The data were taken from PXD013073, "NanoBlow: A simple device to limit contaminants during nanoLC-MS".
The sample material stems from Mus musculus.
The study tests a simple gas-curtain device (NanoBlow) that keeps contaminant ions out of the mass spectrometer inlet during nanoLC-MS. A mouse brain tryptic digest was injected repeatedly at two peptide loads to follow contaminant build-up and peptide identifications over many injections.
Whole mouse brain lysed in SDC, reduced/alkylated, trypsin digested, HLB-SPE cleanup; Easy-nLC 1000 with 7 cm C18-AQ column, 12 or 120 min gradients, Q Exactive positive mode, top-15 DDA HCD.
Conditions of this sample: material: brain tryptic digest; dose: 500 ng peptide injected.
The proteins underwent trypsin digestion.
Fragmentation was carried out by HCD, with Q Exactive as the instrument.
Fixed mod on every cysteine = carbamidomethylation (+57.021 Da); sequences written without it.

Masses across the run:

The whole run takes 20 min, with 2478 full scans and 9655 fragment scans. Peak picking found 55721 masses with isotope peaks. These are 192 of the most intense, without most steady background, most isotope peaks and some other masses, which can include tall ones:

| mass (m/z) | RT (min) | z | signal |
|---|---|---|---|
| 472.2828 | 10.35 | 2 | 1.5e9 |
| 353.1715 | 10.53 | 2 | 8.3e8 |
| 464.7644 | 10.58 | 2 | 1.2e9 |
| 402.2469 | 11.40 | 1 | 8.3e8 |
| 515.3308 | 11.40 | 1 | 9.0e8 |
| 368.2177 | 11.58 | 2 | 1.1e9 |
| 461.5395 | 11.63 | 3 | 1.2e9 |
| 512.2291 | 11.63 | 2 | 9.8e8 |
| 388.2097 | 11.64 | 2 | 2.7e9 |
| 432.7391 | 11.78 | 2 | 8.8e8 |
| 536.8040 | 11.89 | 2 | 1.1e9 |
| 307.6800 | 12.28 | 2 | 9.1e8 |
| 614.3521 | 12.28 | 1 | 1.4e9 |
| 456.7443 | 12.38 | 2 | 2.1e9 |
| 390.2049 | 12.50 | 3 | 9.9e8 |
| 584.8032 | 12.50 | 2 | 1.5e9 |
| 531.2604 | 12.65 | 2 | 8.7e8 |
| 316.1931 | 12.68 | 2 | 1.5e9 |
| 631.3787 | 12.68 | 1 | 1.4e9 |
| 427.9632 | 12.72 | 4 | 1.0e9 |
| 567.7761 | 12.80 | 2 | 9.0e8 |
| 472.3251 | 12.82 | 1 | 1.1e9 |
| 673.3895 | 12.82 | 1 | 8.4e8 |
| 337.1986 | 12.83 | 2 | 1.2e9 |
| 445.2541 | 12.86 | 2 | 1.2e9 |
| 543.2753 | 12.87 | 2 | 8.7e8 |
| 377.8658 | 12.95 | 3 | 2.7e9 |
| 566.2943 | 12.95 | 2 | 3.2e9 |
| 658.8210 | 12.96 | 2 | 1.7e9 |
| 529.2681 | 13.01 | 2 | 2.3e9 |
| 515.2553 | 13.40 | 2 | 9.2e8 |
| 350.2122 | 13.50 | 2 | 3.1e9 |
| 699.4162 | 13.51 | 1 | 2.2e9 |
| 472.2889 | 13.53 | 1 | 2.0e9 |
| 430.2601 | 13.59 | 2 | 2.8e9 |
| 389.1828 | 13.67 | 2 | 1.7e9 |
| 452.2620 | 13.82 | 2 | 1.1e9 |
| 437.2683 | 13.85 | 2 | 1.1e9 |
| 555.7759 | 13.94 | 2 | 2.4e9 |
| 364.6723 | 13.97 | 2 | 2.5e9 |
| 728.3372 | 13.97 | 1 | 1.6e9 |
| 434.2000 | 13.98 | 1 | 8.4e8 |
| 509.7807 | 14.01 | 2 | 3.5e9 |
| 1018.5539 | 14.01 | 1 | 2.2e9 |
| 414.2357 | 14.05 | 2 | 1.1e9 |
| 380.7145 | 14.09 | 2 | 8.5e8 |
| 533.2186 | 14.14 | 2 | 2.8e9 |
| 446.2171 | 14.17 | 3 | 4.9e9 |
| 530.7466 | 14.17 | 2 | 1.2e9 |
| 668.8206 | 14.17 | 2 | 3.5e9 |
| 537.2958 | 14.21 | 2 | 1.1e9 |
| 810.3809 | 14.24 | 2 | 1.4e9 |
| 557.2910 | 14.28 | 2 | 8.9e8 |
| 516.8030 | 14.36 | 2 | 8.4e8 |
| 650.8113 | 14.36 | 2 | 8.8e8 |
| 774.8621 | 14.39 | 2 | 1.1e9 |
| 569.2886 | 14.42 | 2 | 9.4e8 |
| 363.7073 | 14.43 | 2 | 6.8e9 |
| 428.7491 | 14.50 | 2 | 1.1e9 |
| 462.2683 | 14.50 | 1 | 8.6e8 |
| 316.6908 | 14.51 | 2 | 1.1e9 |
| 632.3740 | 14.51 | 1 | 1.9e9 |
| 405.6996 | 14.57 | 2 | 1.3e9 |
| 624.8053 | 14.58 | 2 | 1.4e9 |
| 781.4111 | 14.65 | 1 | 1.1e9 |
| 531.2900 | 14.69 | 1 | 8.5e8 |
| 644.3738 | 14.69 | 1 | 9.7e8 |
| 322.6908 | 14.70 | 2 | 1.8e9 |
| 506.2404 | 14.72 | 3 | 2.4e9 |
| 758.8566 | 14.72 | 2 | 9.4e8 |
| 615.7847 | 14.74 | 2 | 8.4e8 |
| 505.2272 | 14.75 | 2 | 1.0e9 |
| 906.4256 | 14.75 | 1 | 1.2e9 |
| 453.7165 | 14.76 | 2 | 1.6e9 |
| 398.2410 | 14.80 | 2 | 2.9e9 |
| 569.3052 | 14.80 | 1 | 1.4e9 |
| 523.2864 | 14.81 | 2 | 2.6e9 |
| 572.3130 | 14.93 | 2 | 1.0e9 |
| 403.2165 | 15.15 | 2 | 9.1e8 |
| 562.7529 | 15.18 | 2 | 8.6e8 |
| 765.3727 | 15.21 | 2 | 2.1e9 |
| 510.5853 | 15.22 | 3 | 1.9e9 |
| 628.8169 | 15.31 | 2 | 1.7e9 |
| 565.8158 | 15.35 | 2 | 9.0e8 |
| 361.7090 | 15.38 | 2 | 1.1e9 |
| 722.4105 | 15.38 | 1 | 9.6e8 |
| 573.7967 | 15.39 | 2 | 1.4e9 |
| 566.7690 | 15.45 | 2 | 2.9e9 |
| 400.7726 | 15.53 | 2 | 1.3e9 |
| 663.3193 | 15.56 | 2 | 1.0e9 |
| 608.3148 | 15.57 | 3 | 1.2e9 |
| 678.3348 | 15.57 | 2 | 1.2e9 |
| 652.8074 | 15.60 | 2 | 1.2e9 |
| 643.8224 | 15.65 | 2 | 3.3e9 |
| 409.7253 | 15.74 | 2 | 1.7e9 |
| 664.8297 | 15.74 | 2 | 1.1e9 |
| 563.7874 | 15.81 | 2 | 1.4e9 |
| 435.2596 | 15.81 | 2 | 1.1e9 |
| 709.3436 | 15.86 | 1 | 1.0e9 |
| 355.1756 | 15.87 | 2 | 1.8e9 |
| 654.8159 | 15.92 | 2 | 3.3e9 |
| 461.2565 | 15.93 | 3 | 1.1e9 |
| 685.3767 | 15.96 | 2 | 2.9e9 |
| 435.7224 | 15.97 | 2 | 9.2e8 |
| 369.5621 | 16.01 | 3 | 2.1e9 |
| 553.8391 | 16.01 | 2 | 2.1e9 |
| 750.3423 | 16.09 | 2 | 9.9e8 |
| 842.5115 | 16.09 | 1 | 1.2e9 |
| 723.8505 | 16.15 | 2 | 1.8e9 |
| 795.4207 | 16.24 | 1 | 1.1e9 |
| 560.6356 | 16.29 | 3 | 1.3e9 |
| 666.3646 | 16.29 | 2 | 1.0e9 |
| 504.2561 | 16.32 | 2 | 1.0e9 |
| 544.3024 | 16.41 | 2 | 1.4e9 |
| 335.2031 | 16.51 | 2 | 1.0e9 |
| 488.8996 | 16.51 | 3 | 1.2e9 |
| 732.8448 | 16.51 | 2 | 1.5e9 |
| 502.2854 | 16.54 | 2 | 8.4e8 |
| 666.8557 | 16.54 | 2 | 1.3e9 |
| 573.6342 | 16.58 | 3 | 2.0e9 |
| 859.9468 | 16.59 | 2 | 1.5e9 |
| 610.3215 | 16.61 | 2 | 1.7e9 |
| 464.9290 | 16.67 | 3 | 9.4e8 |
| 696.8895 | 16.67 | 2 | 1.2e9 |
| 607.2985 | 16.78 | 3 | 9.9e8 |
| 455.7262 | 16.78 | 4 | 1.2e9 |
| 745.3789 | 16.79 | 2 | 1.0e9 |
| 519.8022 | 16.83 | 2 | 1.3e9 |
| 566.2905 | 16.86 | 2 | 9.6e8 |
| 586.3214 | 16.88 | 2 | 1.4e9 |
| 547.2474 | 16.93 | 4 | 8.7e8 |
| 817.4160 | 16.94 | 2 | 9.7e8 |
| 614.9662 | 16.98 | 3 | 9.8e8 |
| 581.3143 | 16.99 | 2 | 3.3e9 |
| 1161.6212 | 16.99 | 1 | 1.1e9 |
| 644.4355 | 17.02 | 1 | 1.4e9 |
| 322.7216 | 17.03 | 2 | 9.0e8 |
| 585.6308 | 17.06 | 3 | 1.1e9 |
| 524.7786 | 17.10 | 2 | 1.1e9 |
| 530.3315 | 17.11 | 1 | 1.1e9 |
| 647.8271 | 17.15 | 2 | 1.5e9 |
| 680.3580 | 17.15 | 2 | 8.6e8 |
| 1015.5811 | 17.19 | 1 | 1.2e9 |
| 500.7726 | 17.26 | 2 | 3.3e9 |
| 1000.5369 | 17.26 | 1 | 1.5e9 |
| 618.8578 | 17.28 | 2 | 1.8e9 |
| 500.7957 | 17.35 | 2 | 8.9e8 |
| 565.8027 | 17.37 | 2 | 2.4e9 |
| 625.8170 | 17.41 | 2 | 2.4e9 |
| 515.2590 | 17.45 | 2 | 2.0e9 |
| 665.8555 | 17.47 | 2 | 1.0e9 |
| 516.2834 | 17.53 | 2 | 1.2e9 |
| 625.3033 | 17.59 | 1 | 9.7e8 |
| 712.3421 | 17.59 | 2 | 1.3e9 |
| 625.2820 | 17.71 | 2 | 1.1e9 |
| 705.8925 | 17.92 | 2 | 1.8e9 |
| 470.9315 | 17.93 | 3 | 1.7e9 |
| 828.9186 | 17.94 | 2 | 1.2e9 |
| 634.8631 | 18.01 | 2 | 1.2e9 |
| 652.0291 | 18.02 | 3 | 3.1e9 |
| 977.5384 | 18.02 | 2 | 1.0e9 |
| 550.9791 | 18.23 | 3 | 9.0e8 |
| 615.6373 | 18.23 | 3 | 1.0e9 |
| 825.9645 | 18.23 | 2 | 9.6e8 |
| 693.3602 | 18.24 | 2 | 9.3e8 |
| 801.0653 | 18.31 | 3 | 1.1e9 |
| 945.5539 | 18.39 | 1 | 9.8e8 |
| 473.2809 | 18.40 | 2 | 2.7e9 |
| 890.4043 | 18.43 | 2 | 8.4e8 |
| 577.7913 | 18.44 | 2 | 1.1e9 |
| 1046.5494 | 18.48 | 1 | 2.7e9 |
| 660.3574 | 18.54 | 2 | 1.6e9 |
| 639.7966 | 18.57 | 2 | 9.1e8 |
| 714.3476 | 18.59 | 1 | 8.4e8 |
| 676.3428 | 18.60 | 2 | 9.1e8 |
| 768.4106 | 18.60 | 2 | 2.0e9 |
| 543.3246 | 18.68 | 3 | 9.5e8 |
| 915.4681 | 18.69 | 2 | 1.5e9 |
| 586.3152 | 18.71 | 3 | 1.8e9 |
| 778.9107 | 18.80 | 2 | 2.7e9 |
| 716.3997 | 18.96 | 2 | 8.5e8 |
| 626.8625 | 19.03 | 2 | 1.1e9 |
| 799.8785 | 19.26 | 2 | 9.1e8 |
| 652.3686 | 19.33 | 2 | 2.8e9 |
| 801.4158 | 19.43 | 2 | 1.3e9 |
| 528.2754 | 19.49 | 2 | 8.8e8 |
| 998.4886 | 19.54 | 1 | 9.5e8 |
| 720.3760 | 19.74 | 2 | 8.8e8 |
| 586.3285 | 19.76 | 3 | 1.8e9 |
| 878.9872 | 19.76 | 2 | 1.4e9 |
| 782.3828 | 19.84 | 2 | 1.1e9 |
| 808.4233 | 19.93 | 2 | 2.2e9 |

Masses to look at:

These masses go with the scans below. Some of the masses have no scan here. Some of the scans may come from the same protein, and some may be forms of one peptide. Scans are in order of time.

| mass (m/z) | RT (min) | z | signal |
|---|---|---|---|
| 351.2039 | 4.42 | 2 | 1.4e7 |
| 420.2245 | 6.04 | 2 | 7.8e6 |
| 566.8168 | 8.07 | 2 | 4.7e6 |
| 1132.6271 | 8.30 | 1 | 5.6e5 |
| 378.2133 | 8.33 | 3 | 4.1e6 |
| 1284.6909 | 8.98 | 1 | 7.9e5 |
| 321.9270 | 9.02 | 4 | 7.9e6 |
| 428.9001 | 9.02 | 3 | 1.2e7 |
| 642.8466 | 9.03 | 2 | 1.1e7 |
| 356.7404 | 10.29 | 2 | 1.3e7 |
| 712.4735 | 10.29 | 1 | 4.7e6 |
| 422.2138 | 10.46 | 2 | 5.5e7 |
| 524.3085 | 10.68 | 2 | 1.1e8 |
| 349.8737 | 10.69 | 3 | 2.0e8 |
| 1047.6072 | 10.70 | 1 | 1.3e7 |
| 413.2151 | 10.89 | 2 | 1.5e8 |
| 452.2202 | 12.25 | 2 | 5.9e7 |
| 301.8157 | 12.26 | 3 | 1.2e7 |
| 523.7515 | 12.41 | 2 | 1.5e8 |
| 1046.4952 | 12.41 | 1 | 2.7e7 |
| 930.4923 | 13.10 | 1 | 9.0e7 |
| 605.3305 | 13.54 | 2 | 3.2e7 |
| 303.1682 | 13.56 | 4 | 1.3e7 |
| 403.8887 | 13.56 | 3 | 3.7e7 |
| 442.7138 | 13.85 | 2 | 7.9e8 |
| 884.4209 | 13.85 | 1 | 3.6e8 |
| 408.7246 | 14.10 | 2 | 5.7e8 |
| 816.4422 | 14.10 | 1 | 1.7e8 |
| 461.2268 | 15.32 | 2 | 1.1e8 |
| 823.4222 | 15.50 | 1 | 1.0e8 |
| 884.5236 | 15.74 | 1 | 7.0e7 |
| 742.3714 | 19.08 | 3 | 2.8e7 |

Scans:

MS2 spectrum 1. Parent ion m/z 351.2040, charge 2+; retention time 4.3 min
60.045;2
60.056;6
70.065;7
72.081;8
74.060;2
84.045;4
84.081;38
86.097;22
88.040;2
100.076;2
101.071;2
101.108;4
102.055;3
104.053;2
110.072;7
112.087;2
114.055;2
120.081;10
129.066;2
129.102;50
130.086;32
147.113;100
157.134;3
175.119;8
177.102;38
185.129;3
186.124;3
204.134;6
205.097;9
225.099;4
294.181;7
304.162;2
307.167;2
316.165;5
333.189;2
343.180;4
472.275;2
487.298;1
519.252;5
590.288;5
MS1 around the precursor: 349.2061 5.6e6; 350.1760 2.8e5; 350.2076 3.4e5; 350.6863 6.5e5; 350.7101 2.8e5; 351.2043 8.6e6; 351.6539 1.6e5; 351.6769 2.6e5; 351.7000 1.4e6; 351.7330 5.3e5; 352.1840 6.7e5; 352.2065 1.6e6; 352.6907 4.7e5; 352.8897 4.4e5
Peptide: no peptide assigned

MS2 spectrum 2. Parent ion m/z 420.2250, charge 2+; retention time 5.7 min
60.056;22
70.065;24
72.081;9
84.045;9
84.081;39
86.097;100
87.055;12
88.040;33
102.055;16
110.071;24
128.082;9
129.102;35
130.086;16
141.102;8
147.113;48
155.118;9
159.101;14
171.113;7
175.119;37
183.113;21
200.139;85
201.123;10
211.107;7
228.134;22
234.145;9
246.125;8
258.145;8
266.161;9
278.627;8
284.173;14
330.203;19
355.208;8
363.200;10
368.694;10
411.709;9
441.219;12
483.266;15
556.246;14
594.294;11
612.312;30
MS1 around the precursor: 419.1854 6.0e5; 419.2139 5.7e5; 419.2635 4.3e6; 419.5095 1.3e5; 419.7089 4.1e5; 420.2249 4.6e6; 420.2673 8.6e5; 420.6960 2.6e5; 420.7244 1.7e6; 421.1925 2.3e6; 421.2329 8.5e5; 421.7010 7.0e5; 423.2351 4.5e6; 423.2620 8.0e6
Peptide: NLEAQHK, 0.99
Protein: Septin-7 (Septin7, O55131)
Annotated peaks: 84.05 [E-H2O immonium] | 84.08 [K-NH3 immonium] | 86.10 [L/I immonium] | 87.06 [a1] | 102.06 [E immonium] | 110.07 [H immonium] | 129.10 [y1-H2O] | 130.09 [y1-NH3] | 147.11 [y1] | 200.14 [a2] | 211.11 [b2-NH3] | 228.13 [b2] | 266.16 [y2-H2O] | 284.17 [y2] | 363.20 [y6 2+] | 411.71 [prec-NH3 2+] | 483.27 [y4] | 594.29 [y5-H2O] | 612.31 [y5]

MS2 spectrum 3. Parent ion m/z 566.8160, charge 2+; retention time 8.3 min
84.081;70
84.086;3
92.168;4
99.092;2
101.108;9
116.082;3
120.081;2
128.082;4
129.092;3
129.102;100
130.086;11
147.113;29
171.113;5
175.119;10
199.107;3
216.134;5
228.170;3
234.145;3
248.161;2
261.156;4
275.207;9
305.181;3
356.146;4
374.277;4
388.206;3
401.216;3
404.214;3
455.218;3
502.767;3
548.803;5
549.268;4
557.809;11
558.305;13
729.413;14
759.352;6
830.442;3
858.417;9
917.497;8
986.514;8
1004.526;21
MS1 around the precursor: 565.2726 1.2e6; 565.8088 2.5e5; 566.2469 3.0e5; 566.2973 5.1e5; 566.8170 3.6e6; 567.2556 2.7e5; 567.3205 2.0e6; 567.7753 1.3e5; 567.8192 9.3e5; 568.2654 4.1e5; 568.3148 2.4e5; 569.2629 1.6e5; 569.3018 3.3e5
Peptide: KSSTPEEVKK, 0.99
Protein: Cofilin-1 (Cfl1, P18760)
Annotated peaks: 84.08 [K-NH3 immonium] | 101.11 [a1] | 129.10 [y1-H2O] | 130.09 [y1-NH3] | 147.11 [y1] | 199.11 [b2-NH3] | 216.13 [b2] | 228.17 [internal-VK] | 275.21 [y2] | 356.15 [internal-PEE] | 374.28 [y3] | 404.21 [b4] | 502.77 [y9 2+] | 557.81 [prec-H2O 2+] | 558.31 [prec-NH3 2+] | 729.41 [y6] | 759.35 [b7] | 858.42 [b8] | 917.50 [y8] | 986.51 [b9] | 1004.53 [y9]

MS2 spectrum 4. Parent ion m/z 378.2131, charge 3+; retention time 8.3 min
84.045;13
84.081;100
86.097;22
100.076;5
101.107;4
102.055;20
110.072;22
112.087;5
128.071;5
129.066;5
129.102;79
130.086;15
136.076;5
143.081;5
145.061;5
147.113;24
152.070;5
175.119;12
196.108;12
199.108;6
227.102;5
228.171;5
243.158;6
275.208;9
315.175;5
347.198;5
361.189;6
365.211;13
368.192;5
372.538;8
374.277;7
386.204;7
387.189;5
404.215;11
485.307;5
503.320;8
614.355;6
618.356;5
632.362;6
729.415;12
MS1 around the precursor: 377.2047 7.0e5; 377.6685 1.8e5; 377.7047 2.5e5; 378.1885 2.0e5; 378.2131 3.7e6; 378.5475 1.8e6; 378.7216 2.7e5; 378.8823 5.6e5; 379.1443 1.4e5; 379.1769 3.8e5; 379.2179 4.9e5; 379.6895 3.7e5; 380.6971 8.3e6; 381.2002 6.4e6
Same neutral mass as scan 3, at another charge and at about the same time. Shared peaks include that scan's b4, y1, y2, y3 and y6.
Peptide: KSSTPEEVKK, 0.99
Protein: Cofilin-1 (Cfl1, P18760)
Annotated peaks: 84.05 [E-H2O immonium] | 84.08 [K-NH3 immonium] | 101.11 [a1] | 102.06 [E immonium] | 129.10 [y1-H2O] | 130.09 [y1-NH3] | 143.08 [b3-H2O 2+] | 147.11 [y1] | 199.11 [b2-NH3] | 243.16 [y4-H2O 2+] | 275.21 [y2] | 365.21 [y6 2+] | 372.54 [prec-NH3 3+] | 374.28 [y3] | 386.20 [b4-H2O] | 387.19 [b4-NH3] | 404.22 [b4] | 485.31 [y4-H2O] | 503.32 [y4] | 614.36 [y5-H2O] | 632.36 [y5] | 729.42 [y6]

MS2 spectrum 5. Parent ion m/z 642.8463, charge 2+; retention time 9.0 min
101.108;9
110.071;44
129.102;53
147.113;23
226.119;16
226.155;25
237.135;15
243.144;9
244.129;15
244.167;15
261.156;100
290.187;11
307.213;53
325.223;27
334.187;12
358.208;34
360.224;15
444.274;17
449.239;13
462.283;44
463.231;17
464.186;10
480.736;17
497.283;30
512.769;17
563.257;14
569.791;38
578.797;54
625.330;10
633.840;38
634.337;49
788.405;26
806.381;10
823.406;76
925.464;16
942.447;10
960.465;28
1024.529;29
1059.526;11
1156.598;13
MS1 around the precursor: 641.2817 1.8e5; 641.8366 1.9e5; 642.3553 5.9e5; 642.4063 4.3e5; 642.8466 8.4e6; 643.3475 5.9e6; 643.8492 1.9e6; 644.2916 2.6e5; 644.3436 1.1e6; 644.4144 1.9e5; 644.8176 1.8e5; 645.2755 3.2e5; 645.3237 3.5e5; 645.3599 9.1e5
Peptide: KPVHPNDHVNK, 0.99
Protein: Fumarate hydratase, mitochondrial (Fh, P97807)
Annotated peaks: 101.11 [a1] | 110.07 [H immonium] | 129.10 [y1-H2O] | 147.11 [y1] | 226.16 [b2] | 237.14 [internal-VH] | 243.14 [y2-H2O] | 244.13 [y2-NH3] | 261.16 [y2] | 307.21 [b3-H2O] | 325.22 [b3] | 334.19 [internal-PVH] | 360.22 [y3] | 444.27 [b4-H2O] | 462.28 [b4] | 463.23 [b8 2+] | 464.19 [internal-HPND] | 480.74 [y8 2+] | 497.28 [y4] | 512.77 [b9 2+] | 563.26 [internal-PNDHV] | 569.79 [b10 2+] | 578.80 [y10 2+] | 633.84 [prec-H2O 2+] | 634.34 [prec-NH3 2+] | 788.41 [b7] | 806.38 [y7-NH3] | 823.41 [y7] | 925.46 [b8] | 942.45 [y8-H2O] | 960.47 [y8] | 1024.53 [b9] | 1059.53 [y9]

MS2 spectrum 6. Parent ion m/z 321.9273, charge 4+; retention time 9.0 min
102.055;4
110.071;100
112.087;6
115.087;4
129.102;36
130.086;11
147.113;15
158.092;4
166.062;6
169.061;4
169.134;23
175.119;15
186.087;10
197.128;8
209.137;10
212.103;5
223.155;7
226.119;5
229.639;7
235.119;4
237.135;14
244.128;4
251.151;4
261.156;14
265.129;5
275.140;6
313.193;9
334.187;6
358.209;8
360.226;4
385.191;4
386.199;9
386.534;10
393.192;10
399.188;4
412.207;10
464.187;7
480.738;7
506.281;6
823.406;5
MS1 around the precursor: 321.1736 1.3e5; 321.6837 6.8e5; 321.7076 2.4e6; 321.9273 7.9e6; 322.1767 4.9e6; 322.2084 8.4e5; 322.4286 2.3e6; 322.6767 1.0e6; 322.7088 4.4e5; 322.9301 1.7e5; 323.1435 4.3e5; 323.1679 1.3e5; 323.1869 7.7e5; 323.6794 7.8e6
Same neutral mass as scan 5, in a different charge state and at about the same time. The peaks in common include that scan's y1, y2, y3, y7 and y8 2+.
Peptide: KPVHPNDHVNK, 0.99
Protein: Fumarate hydratase, mitochondrial (Fh, P97807)
Annotated peaks: 110.07 [H immonium] | 129.10 [y1-H2O] | 130.09 [y1-NH3] | 147.11 [y1] | 169.13 [internal-PV-CO] | 197.13 [internal-PV] | 212.10 [internal-PN] | 235.12 [internal-HP] | 237.14 [internal-VH] | 244.13 [y2-NH3] | 261.16 [y2] | 275.14 [y7 3+] | 334.19 [internal-PVH] | 360.23 [y3] | 386.20 [y10 3+] | 386.53 [y10 3+ iso1] | 412.21 [y7 2+] | 464.19 [internal-HPND] | 480.74 [y8 2+] | 823.41 [y7]

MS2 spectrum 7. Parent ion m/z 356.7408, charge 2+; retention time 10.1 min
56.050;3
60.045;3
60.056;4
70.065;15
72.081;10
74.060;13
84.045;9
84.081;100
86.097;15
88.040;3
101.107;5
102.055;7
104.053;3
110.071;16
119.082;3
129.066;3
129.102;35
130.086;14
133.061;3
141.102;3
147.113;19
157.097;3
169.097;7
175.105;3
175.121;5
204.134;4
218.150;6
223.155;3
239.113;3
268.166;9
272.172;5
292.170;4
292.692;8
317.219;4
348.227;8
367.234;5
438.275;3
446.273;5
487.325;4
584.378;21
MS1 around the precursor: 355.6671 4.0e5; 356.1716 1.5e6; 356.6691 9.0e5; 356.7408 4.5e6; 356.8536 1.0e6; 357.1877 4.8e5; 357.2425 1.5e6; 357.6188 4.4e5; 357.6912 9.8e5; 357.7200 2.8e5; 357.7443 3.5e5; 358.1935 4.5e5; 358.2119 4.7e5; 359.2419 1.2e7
Peptide: KPAVVAK, 0.99
Protein: Elongation factor 1-beta (Eef1b, O70251)
Annotated peaks: 70.07 [P immonium] | 72.08 [V immonium] | 84.08 [K-NH3 immonium] | 101.11 [a1] | 129.10 [y1-H2O] | 130.09 [y1-NH3] | 147.11 [y1] | 218.15 [y2] | 268.17 [internal-PAV] | 292.69 [y6 2+] | 317.22 [y3] | 348.23 [prec-NH3 2+] | 367.23 [internal-PAVV] | 487.33 [y5] | 584.38 [y6]

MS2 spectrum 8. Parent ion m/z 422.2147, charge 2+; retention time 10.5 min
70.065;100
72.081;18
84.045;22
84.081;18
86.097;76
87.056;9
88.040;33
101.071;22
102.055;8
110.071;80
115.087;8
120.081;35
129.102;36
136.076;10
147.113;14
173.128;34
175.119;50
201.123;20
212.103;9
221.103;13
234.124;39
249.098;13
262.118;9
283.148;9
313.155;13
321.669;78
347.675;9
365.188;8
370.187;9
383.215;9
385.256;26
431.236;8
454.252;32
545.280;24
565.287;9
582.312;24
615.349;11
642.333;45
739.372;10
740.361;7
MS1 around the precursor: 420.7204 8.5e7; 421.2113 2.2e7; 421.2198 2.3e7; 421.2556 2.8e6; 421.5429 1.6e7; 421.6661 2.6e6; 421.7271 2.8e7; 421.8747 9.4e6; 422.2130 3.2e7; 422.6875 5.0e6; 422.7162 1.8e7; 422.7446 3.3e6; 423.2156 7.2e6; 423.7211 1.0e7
Peptide: NFQAAHR, 0.99
Protein: PC4 and SFRS1-interacting protein (Psip1, Q99JF8)
Annotated peaks: 84.05 [Q-NH3 immonium] | 87.06 [a1] | 101.07 [Q immonium] | 110.07 [H immonium] | 120.08 [F immonium] | 175.12 [y1] | 234.12 [a2] | 262.12 [b2] | 283.15 [y5-NH3 2+] | 383.22 [y3] | 454.25 [y4] | 565.29 [y5-NH3] | 582.31 [y5]

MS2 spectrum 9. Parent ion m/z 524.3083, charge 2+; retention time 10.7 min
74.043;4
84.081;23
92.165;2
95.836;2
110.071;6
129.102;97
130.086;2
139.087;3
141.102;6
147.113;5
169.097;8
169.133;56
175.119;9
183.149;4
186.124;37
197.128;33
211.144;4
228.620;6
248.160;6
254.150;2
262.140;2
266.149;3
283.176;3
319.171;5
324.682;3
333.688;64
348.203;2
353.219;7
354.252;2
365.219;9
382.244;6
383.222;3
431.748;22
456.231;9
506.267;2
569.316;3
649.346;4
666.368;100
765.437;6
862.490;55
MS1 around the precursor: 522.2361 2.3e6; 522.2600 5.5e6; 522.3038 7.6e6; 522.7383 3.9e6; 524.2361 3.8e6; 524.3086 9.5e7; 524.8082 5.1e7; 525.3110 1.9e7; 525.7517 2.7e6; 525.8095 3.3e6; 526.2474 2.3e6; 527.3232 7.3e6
Peptide: GKPVPIHGSR, 0.99
Protein: 2',3'-cyclic-nucleotide 3'-phosphodiesterase (Cnp, P16330)
Annotated peaks: 84.08 [K-NH3 immonium] | 110.07 [H immonium] | 169.10 [b2-NH3] | 169.13 [internal-PV-CO] | 175.12 [y1] | 183.15 [internal-PI-CO] | 186.12 [b2] | 197.13 [internal-PV] | 211.14 [internal-PI] | 266.15 [b3-NH3] | 283.18 [b3] | 319.17 [y3] | 324.68 [y6-H2O 2+] | 333.69 [y6 2+] | 348.20 [internal-PIH] | 354.25 [a4] | 382.24 [b4] | 383.22 [y7 2+] | 431.75 [y8 2+] | 456.23 [y4] | 569.32 [y5] | 649.35 [y6-NH3] | 666.37 [y6] | 765.44 [y7] | 862.49 [y8]

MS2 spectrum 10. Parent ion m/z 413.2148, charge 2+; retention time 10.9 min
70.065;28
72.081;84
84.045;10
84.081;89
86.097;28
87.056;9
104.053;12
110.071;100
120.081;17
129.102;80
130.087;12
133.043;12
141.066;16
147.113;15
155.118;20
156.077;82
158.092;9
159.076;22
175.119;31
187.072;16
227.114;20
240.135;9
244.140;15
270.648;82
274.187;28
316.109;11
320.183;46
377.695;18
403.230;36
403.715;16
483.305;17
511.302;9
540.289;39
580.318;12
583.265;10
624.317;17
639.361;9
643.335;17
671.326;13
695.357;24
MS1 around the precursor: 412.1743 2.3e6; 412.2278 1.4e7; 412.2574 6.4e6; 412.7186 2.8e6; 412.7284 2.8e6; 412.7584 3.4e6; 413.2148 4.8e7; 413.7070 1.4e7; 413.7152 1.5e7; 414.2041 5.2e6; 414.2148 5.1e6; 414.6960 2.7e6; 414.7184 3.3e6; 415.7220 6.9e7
Peptide: VHEGDLR, 0.65 / something unlisted, 0.35
Protein: BTB/POZ domain-containing protein 8 (Btbd8, D3YUB6), if the peptide is right
Annotated peaks: 72.08 [V immonium] | 84.05 [E-H2O immonium] | 86.10 [L/I immonium] | 110.07 [H immonium] | 158.09 [y1-NH3] | 175.12 [y1] | 403.23 [y3]

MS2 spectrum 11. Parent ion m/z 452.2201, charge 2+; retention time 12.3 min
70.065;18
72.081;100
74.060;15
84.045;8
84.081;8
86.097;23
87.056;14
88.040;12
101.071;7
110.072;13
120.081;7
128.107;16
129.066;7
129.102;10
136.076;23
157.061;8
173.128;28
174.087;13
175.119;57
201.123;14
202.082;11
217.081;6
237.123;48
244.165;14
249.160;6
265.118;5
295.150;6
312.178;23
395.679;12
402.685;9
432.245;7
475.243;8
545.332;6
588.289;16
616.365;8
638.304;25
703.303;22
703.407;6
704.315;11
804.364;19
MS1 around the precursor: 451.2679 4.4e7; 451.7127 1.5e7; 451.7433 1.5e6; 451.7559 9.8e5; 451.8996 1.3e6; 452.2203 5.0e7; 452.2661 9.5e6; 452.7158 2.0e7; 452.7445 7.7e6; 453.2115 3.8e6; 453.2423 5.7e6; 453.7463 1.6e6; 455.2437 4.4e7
Peptide: VTDFEHR, 0.99
Protein: ATP-dependent 6-phosphofructokinase, platelet type (Pfkp, Q9WUA3)
Annotated peaks: 72.08 [V immonium] | 74.06 [T immonium] | 84.05 [E-H2O immonium] | 88.04 [D immonium] | 110.07 [H immonium] | 120.08 [F immonium] | 173.13 [a2] | 175.12 [y1] | 201.12 [b2] | 217.08 [internal-TD] | 295.15 [y2-NH3] | 312.18 [y2] | 402.69 [y6 2+] | 588.29 [y4] | 804.36 [y6]

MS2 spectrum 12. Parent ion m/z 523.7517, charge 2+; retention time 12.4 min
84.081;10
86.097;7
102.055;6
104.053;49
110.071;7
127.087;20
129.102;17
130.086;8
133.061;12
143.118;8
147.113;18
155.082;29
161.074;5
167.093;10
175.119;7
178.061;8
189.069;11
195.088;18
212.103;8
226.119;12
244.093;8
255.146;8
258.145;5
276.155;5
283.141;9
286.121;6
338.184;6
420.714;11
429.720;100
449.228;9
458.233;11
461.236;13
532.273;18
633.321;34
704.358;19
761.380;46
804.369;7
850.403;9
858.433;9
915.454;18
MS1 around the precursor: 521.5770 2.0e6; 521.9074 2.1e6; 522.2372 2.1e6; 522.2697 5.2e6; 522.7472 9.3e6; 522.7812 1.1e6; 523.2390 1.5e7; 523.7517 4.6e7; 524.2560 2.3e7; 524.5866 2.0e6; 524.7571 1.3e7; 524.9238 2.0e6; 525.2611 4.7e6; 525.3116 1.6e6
Peptide: MGPGATAGGAEK, 0.99
Protein: Ras-related protein Rab-1A (Rab1a, P62821)
Annotated peaks: 84.08 [K-NH3 immonium] | 102.06 [E immonium] | 104.05 [M immonium] | 127.09 [internal-GP-CO] | 129.10 [y1-H2O] | 130.09 [y1-NH3] | 147.11 [y1] | 155.08 [internal-GP] | 161.07 [a2] | 189.07 [b2] | 212.10 [internal-GPG] | 226.12 [internal-PGA] | 258.15 [y2-H2O] | 276.16 [y2] | 283.14 [internal-GPGA] | 286.12 [b3] | 420.71 [y10-H2O 2+] | 429.72 [y10 2+] | 449.23 [y11-H2O 2+] | 458.23 [y11 2+] | 461.24 [y5] | 532.27 [y6] | 633.32 [y7] | 704.36 [y8] | 761.38 [y9] | 858.43 [y10] | 915.45 [y11]

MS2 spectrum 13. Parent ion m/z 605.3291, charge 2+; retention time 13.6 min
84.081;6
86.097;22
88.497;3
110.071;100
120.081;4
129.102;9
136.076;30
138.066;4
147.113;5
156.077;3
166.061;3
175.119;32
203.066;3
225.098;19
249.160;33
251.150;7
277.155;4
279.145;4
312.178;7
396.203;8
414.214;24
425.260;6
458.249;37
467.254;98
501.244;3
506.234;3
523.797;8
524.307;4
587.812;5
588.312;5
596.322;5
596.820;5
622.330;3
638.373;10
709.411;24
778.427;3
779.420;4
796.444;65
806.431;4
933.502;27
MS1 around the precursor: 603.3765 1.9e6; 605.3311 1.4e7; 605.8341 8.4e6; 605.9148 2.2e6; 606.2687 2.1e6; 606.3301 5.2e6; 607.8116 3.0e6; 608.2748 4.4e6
Peptide: YIHSANVLHR, 0.99
Protein: Mitogen-activated protein kinase 1 (Mapk1, P63085) (or a close relative)
Annotated peaks: 86.10 [L/I immonium] | 110.07 [H immonium] | 136.08 [Y immonium] | 175.12 [y1] | 225.10 [internal-HS] | 249.16 [a2] | 251.15 [internal-IH] | 277.16 [b2] | 312.18 [y2] | 396.20 [b3-H2O] | 414.21 [b3] | 425.26 [y3] | 458.25 [y8-H2O 2+] | 467.25 [y8 2+] | 501.24 [b4] | 523.80 [y9 2+] | 596.32 [prec-H2O 2+] | 596.82 [prec-NH3 2+] | 638.37 [y5] | 709.41 [y6] | 778.43 [y7-H2O] | 779.42 [y7-NH3] | 796.44 [y7] | 933.50 [y8]

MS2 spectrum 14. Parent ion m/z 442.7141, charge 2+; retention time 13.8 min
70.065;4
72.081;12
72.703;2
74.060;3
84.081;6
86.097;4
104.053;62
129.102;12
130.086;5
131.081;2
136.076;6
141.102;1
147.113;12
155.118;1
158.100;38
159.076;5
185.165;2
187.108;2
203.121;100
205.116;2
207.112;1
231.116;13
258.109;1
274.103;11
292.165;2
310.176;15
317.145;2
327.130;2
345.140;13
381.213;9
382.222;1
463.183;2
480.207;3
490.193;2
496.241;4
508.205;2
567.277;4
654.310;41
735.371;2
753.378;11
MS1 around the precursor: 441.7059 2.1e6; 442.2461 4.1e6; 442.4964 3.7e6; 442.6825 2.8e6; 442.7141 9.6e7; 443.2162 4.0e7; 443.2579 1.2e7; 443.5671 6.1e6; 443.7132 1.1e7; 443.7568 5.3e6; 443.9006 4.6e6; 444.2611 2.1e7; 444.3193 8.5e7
Peptide: MVSADAYK, 0.99
Protein: 2',3'-cyclic-nucleotide 3'-phosphodiesterase (Cnp, P16330)
Annotated peaks: 72.08 [V immonium] | 84.08 [K-NH3 immonium] | 104.05 [M immonium] | 129.10 [y1-H2O] | 130.09 [y1-NH3] | 131.08 [internal-SA-CO] | 136.08 [Y immonium] | 147.11 [y1] | 159.08 [internal-SA] | 187.11 [internal-VS] | 203.12 [a2] | 231.12 [b2] | 258.11 [internal-ADA] | 274.10 [internal-SAD] | 292.17 [y2-H2O] | 310.18 [y2] | 345.14 [internal-SADA] | 381.21 [y3] | 496.24 [y4] | 567.28 [y5] | 654.31 [y6] | 735.37 [y7-H2O] | 753.38 [y7]

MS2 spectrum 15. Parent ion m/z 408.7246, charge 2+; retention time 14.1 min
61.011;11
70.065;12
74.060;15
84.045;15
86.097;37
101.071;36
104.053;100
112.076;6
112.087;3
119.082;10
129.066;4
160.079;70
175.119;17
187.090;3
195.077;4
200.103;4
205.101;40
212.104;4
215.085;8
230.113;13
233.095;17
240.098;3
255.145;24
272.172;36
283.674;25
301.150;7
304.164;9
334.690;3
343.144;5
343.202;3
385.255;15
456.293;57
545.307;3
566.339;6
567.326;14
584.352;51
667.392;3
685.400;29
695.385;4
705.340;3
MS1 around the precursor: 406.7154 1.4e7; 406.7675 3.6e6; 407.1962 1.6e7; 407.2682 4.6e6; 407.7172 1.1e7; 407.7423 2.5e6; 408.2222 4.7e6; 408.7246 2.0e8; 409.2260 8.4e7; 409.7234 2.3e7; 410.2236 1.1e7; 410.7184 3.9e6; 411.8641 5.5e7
Peptide: MTQALPR, 0.99
Protein: Synapsin-1 (Syn1, O88935)
Annotated peaks: 70.07 [P immonium] | 74.06 [T immonium] | 84.05 [Q-NH3 immonium] | 86.10 [L/I immonium] | 101.07 [Q immonium] | 104.05 [M immonium] | 112.09 [R-NH3 immonium] | 175.12 [y1] | 200.10 [internal-QA] | 205.10 [a2] | 212.10 [internal-TQ-H2O] | 215.09 [b2-H2O] | 230.11 [internal-TQ] | 233.10 [b2] | 255.15 [y2-NH3] | 272.17 [y2] | 301.15 [internal-TQA] | 334.69 [y6-NH3 2+] | 343.14 [b3-H2O] | 343.20 [y6 2+] | 385.26 [y3] | 456.29 [y4] | 567.33 [y5-NH3] | 584.35 [y5] | 667.39 [y6-H2O] | 685.40 [y6]

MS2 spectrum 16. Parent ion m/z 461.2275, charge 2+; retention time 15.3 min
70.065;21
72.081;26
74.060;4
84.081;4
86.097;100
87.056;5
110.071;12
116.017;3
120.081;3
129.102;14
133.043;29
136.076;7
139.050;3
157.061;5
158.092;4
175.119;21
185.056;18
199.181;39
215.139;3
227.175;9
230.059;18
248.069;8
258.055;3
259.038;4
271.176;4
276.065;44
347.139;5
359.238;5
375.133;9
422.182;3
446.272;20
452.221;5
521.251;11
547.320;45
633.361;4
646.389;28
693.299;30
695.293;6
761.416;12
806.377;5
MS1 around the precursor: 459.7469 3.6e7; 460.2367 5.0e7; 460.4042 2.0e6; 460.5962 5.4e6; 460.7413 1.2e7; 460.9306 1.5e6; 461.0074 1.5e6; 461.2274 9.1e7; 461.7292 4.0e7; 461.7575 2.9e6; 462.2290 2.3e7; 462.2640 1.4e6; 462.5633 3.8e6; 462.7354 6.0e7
Peptide: CDVTSALR, 0.99
Protein: Neurofilament heavy polypeptide (Nefh, P19246)
Annotated peaks: 72.08 [V immonium] | 74.06 [T immonium] | 86.10 [L/I immonium] | 133.04 [a1] | 158.09 [y1-NH3] | 175.12 [y1] | 248.07 [a2] | 258.06 [b2-H2O] | 271.18 [y2-NH3] | 276.07 [b2] | 347.14 [a3] | 359.24 [y3] | 375.13 [b3] | 446.27 [y4] | 452.22 [prec-H2O 2+] | 547.32 [y5] | 646.39 [y6] | 761.42 [y7]

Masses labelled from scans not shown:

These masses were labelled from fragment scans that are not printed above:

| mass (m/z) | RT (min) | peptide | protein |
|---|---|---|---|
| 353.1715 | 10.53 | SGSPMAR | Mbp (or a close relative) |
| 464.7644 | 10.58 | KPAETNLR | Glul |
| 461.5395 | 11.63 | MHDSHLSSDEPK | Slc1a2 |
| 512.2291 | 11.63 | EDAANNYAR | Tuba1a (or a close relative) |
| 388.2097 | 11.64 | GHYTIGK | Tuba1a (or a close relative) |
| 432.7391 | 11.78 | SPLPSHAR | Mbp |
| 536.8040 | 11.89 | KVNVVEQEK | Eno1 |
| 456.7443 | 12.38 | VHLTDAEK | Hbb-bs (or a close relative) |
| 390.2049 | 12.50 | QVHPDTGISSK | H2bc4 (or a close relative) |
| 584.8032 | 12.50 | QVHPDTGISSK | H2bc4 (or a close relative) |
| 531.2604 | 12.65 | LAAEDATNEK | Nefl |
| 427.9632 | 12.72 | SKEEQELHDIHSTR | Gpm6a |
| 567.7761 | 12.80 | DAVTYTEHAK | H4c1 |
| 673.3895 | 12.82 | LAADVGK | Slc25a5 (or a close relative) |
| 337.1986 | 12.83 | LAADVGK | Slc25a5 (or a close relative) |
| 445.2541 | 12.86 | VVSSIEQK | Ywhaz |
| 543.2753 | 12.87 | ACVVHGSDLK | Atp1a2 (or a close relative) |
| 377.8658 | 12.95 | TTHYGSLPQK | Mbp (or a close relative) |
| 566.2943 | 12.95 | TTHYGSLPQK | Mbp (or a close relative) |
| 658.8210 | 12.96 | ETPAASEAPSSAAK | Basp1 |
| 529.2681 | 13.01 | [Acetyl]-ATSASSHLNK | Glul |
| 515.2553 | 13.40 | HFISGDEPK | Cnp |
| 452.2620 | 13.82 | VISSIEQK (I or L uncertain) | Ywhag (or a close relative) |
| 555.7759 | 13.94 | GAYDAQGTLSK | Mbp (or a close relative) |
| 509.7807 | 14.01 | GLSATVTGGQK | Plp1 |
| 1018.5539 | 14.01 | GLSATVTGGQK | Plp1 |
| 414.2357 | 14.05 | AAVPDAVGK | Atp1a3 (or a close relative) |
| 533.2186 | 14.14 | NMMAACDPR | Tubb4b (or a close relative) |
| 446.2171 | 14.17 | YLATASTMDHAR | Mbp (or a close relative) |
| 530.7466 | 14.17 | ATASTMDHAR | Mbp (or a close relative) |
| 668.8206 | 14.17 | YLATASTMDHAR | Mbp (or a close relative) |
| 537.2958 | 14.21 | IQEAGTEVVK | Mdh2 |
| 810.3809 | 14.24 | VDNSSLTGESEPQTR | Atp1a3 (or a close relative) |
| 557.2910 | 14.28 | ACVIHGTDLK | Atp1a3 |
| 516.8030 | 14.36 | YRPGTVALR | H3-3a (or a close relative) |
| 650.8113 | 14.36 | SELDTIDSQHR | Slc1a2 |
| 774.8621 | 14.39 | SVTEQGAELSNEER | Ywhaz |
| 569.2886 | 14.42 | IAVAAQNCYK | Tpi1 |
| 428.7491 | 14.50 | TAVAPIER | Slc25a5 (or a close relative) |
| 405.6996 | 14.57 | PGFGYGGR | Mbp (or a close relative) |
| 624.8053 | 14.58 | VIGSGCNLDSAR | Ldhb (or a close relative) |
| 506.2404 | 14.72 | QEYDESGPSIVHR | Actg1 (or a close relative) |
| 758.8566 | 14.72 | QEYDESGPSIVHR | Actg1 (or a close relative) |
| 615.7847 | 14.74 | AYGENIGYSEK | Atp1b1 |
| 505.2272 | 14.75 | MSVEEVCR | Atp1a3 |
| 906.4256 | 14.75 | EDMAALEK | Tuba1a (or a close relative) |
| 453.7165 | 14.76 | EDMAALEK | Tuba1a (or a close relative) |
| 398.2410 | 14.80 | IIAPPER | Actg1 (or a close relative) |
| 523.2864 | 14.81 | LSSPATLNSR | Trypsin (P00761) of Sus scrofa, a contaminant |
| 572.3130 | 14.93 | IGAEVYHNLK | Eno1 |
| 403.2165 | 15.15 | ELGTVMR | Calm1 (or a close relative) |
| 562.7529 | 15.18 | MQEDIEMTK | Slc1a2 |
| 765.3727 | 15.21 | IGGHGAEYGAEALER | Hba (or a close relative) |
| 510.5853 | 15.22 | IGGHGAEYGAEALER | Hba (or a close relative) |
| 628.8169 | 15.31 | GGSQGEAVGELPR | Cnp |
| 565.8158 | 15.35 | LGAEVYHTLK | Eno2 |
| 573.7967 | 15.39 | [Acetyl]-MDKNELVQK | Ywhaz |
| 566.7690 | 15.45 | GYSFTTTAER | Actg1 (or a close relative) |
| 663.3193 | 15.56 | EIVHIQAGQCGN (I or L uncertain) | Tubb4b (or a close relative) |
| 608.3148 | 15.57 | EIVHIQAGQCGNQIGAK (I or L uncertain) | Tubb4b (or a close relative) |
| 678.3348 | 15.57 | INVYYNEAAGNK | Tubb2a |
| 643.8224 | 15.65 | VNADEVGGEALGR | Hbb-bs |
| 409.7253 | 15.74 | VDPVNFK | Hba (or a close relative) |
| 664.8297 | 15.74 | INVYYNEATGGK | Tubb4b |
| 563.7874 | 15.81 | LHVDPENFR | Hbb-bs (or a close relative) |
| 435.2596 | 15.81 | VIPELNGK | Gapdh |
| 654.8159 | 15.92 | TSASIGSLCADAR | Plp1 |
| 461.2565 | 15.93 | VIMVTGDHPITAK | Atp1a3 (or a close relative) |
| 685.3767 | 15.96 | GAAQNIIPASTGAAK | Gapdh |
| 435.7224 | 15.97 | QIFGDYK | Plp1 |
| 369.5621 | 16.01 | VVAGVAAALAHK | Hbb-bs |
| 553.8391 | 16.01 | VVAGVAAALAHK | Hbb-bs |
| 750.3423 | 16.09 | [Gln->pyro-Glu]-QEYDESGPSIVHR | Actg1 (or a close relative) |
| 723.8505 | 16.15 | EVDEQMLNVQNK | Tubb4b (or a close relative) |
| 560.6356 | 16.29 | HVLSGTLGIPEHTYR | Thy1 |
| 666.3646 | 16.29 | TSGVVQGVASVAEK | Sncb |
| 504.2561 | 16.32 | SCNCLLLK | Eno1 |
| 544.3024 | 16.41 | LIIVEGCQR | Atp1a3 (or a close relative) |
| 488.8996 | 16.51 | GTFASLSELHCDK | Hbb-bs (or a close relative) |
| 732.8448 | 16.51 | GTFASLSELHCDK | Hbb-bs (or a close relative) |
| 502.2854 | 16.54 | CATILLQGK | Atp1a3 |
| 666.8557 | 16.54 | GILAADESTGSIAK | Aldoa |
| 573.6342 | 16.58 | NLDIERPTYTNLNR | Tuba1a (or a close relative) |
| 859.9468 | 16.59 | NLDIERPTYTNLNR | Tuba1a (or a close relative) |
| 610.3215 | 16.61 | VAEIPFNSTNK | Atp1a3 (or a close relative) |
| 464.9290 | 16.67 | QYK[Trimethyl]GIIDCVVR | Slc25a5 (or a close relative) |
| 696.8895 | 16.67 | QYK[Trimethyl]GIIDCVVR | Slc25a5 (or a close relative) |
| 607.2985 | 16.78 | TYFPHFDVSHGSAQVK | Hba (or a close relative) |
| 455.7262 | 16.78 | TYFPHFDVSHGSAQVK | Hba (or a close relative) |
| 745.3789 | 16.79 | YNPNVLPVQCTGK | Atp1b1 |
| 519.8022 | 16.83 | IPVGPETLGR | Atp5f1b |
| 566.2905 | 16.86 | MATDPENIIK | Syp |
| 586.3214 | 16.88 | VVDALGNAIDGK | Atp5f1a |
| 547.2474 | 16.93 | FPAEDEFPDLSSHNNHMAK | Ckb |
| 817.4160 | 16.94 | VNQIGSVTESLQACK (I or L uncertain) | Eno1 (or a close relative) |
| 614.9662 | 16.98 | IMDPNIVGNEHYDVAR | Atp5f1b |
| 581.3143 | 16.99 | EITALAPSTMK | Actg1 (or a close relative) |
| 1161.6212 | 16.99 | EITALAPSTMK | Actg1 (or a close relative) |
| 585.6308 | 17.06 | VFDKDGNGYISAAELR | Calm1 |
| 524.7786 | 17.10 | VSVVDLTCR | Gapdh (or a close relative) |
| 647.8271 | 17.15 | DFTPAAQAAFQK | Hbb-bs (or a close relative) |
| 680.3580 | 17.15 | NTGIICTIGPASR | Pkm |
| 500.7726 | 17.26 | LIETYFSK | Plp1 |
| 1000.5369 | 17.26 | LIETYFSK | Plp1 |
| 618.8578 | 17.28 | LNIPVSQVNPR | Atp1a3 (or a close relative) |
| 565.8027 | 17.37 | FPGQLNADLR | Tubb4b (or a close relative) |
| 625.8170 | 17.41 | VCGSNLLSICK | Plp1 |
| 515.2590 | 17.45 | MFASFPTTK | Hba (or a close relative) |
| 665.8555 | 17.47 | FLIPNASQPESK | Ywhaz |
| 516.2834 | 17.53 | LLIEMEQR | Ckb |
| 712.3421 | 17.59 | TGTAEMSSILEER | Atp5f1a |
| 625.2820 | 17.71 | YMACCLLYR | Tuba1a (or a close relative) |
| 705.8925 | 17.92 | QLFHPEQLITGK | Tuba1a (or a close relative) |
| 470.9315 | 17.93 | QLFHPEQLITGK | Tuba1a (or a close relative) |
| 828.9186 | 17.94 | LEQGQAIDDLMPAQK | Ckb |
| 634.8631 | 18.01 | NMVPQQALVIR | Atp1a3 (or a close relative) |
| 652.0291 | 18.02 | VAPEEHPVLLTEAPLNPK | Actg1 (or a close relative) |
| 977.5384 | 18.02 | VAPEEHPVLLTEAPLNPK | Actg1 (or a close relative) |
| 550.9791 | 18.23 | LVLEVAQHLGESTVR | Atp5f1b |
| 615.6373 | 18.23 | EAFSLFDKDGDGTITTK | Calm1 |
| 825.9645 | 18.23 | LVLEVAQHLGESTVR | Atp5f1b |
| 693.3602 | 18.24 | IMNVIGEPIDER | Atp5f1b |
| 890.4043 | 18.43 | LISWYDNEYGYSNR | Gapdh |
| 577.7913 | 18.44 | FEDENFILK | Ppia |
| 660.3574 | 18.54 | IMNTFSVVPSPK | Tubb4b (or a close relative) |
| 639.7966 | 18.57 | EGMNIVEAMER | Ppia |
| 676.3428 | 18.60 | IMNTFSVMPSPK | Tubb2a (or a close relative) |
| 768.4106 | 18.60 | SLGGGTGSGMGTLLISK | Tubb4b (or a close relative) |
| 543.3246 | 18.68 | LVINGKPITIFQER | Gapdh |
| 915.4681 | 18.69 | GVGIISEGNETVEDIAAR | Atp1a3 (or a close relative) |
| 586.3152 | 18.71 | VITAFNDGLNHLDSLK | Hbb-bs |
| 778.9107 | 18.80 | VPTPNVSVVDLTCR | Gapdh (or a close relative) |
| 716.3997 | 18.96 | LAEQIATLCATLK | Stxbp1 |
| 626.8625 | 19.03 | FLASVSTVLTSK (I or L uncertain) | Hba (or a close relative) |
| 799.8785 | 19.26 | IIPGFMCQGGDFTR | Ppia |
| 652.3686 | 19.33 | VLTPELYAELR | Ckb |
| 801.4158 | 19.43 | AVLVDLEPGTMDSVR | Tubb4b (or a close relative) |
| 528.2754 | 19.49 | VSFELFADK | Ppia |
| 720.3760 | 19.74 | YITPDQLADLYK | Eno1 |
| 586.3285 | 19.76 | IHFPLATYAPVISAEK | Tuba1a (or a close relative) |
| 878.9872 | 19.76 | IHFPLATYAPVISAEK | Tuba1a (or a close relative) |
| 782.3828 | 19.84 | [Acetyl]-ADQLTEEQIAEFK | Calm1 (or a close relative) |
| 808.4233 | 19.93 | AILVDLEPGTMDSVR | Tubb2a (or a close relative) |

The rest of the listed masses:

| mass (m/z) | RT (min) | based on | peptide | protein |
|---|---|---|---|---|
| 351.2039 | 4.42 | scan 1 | unlabelled | - |
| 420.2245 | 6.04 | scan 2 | NLEAQHK | Septin7 |
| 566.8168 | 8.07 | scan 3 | KSSTPEEVKK | Cfl1 |
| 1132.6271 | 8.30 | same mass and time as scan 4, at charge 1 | KSSTPEEVKK | Cfl1 |
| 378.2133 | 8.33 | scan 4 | KSSTPEEVKK | Cfl1 |
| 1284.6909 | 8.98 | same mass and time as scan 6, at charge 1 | KPVHPNDHVNK | Fh |
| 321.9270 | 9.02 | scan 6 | KPVHPNDHVNK | Fh |
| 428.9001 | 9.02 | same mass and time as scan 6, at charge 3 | KPVHPNDHVNK | Fh |
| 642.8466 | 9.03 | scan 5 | KPVHPNDHVNK | Fh |
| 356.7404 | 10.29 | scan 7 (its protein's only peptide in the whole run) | KPAVVAK | Eef1b (rests on one peptide) |
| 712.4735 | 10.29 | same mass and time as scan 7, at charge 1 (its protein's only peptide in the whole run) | KPAVVAK | Eef1b (rests on one peptide) |
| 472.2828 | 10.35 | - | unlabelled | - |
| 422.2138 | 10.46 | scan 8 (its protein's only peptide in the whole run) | NFQAAHR | Psip1 (rests on one peptide) |
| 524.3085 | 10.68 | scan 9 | GKPVPIHGSR | Cnp |
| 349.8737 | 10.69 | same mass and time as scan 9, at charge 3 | GKPVPIHGSR | Cnp |
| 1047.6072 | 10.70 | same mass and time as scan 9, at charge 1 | GKPVPIHGSR | Cnp |
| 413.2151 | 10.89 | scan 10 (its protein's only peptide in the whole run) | VHEGDLR (uncertain) | Btbd8, if the peptide is right (rests on one peptide) |
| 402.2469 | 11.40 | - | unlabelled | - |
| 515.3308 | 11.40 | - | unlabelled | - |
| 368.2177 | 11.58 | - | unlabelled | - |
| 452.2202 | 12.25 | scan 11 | VTDFEHR | Pfkp |
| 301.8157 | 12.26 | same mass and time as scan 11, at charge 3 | VTDFEHR | Pfkp |
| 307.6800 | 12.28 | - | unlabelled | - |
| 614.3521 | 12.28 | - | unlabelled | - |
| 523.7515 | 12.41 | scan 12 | MGPGATAGGAEK | Rab1a |
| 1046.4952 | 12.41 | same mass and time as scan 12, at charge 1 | MGPGATAGGAEK | Rab1a |
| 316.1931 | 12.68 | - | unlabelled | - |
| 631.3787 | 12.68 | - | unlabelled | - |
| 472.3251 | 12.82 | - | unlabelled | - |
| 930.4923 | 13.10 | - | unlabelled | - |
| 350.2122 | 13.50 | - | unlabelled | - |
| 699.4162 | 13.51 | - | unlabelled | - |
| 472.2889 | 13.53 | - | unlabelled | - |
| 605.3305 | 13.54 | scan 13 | YIHSANVLHR | Mapk1 (or a close relative) |
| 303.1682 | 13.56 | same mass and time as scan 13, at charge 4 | YIHSANVLHR | Mapk1 (or a close relative) |
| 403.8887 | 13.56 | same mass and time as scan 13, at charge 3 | YIHSANVLHR | Mapk1 (or a close relative) |
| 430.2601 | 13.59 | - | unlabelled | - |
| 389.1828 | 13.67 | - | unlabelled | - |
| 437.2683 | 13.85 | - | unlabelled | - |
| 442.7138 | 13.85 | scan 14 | MVSADAYK | Cnp |
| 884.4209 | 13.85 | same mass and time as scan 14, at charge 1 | MVSADAYK | Cnp |
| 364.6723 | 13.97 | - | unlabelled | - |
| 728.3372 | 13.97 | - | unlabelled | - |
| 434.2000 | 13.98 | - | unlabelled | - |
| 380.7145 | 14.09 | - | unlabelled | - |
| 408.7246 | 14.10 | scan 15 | MTQALPR | Syn1 |
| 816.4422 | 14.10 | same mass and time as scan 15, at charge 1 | MTQALPR | Syn1 |
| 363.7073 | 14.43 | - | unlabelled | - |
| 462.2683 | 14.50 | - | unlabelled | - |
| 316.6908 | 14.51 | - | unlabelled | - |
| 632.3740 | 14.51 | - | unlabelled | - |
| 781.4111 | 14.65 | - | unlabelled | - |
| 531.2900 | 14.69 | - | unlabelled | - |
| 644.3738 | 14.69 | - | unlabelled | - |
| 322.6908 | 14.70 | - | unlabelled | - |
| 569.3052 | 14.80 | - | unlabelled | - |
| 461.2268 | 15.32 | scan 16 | CDVTSALR | Nefh |
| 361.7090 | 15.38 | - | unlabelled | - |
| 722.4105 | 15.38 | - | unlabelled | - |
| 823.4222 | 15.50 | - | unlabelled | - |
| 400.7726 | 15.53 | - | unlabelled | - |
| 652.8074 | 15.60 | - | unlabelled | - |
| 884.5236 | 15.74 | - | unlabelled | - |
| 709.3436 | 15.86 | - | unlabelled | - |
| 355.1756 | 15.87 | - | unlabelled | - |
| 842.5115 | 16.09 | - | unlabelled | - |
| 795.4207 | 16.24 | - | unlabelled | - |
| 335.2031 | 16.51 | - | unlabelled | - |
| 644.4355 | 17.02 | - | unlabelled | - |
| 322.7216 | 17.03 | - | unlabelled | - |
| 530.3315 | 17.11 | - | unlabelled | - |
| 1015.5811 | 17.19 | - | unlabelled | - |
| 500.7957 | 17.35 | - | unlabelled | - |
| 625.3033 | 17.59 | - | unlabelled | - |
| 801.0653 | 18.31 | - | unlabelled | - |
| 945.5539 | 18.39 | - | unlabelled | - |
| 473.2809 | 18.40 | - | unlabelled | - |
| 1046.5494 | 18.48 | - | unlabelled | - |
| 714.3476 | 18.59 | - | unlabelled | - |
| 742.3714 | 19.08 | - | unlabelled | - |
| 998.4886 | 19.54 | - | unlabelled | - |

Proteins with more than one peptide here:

- Scans 9 and 14: 2 peptides of 2',3'-cyclic-nucleotide 3'-phosphodiesterase (Cnp, P16330). These scans cover residues 80-87 and 400-409 of its 420 residues.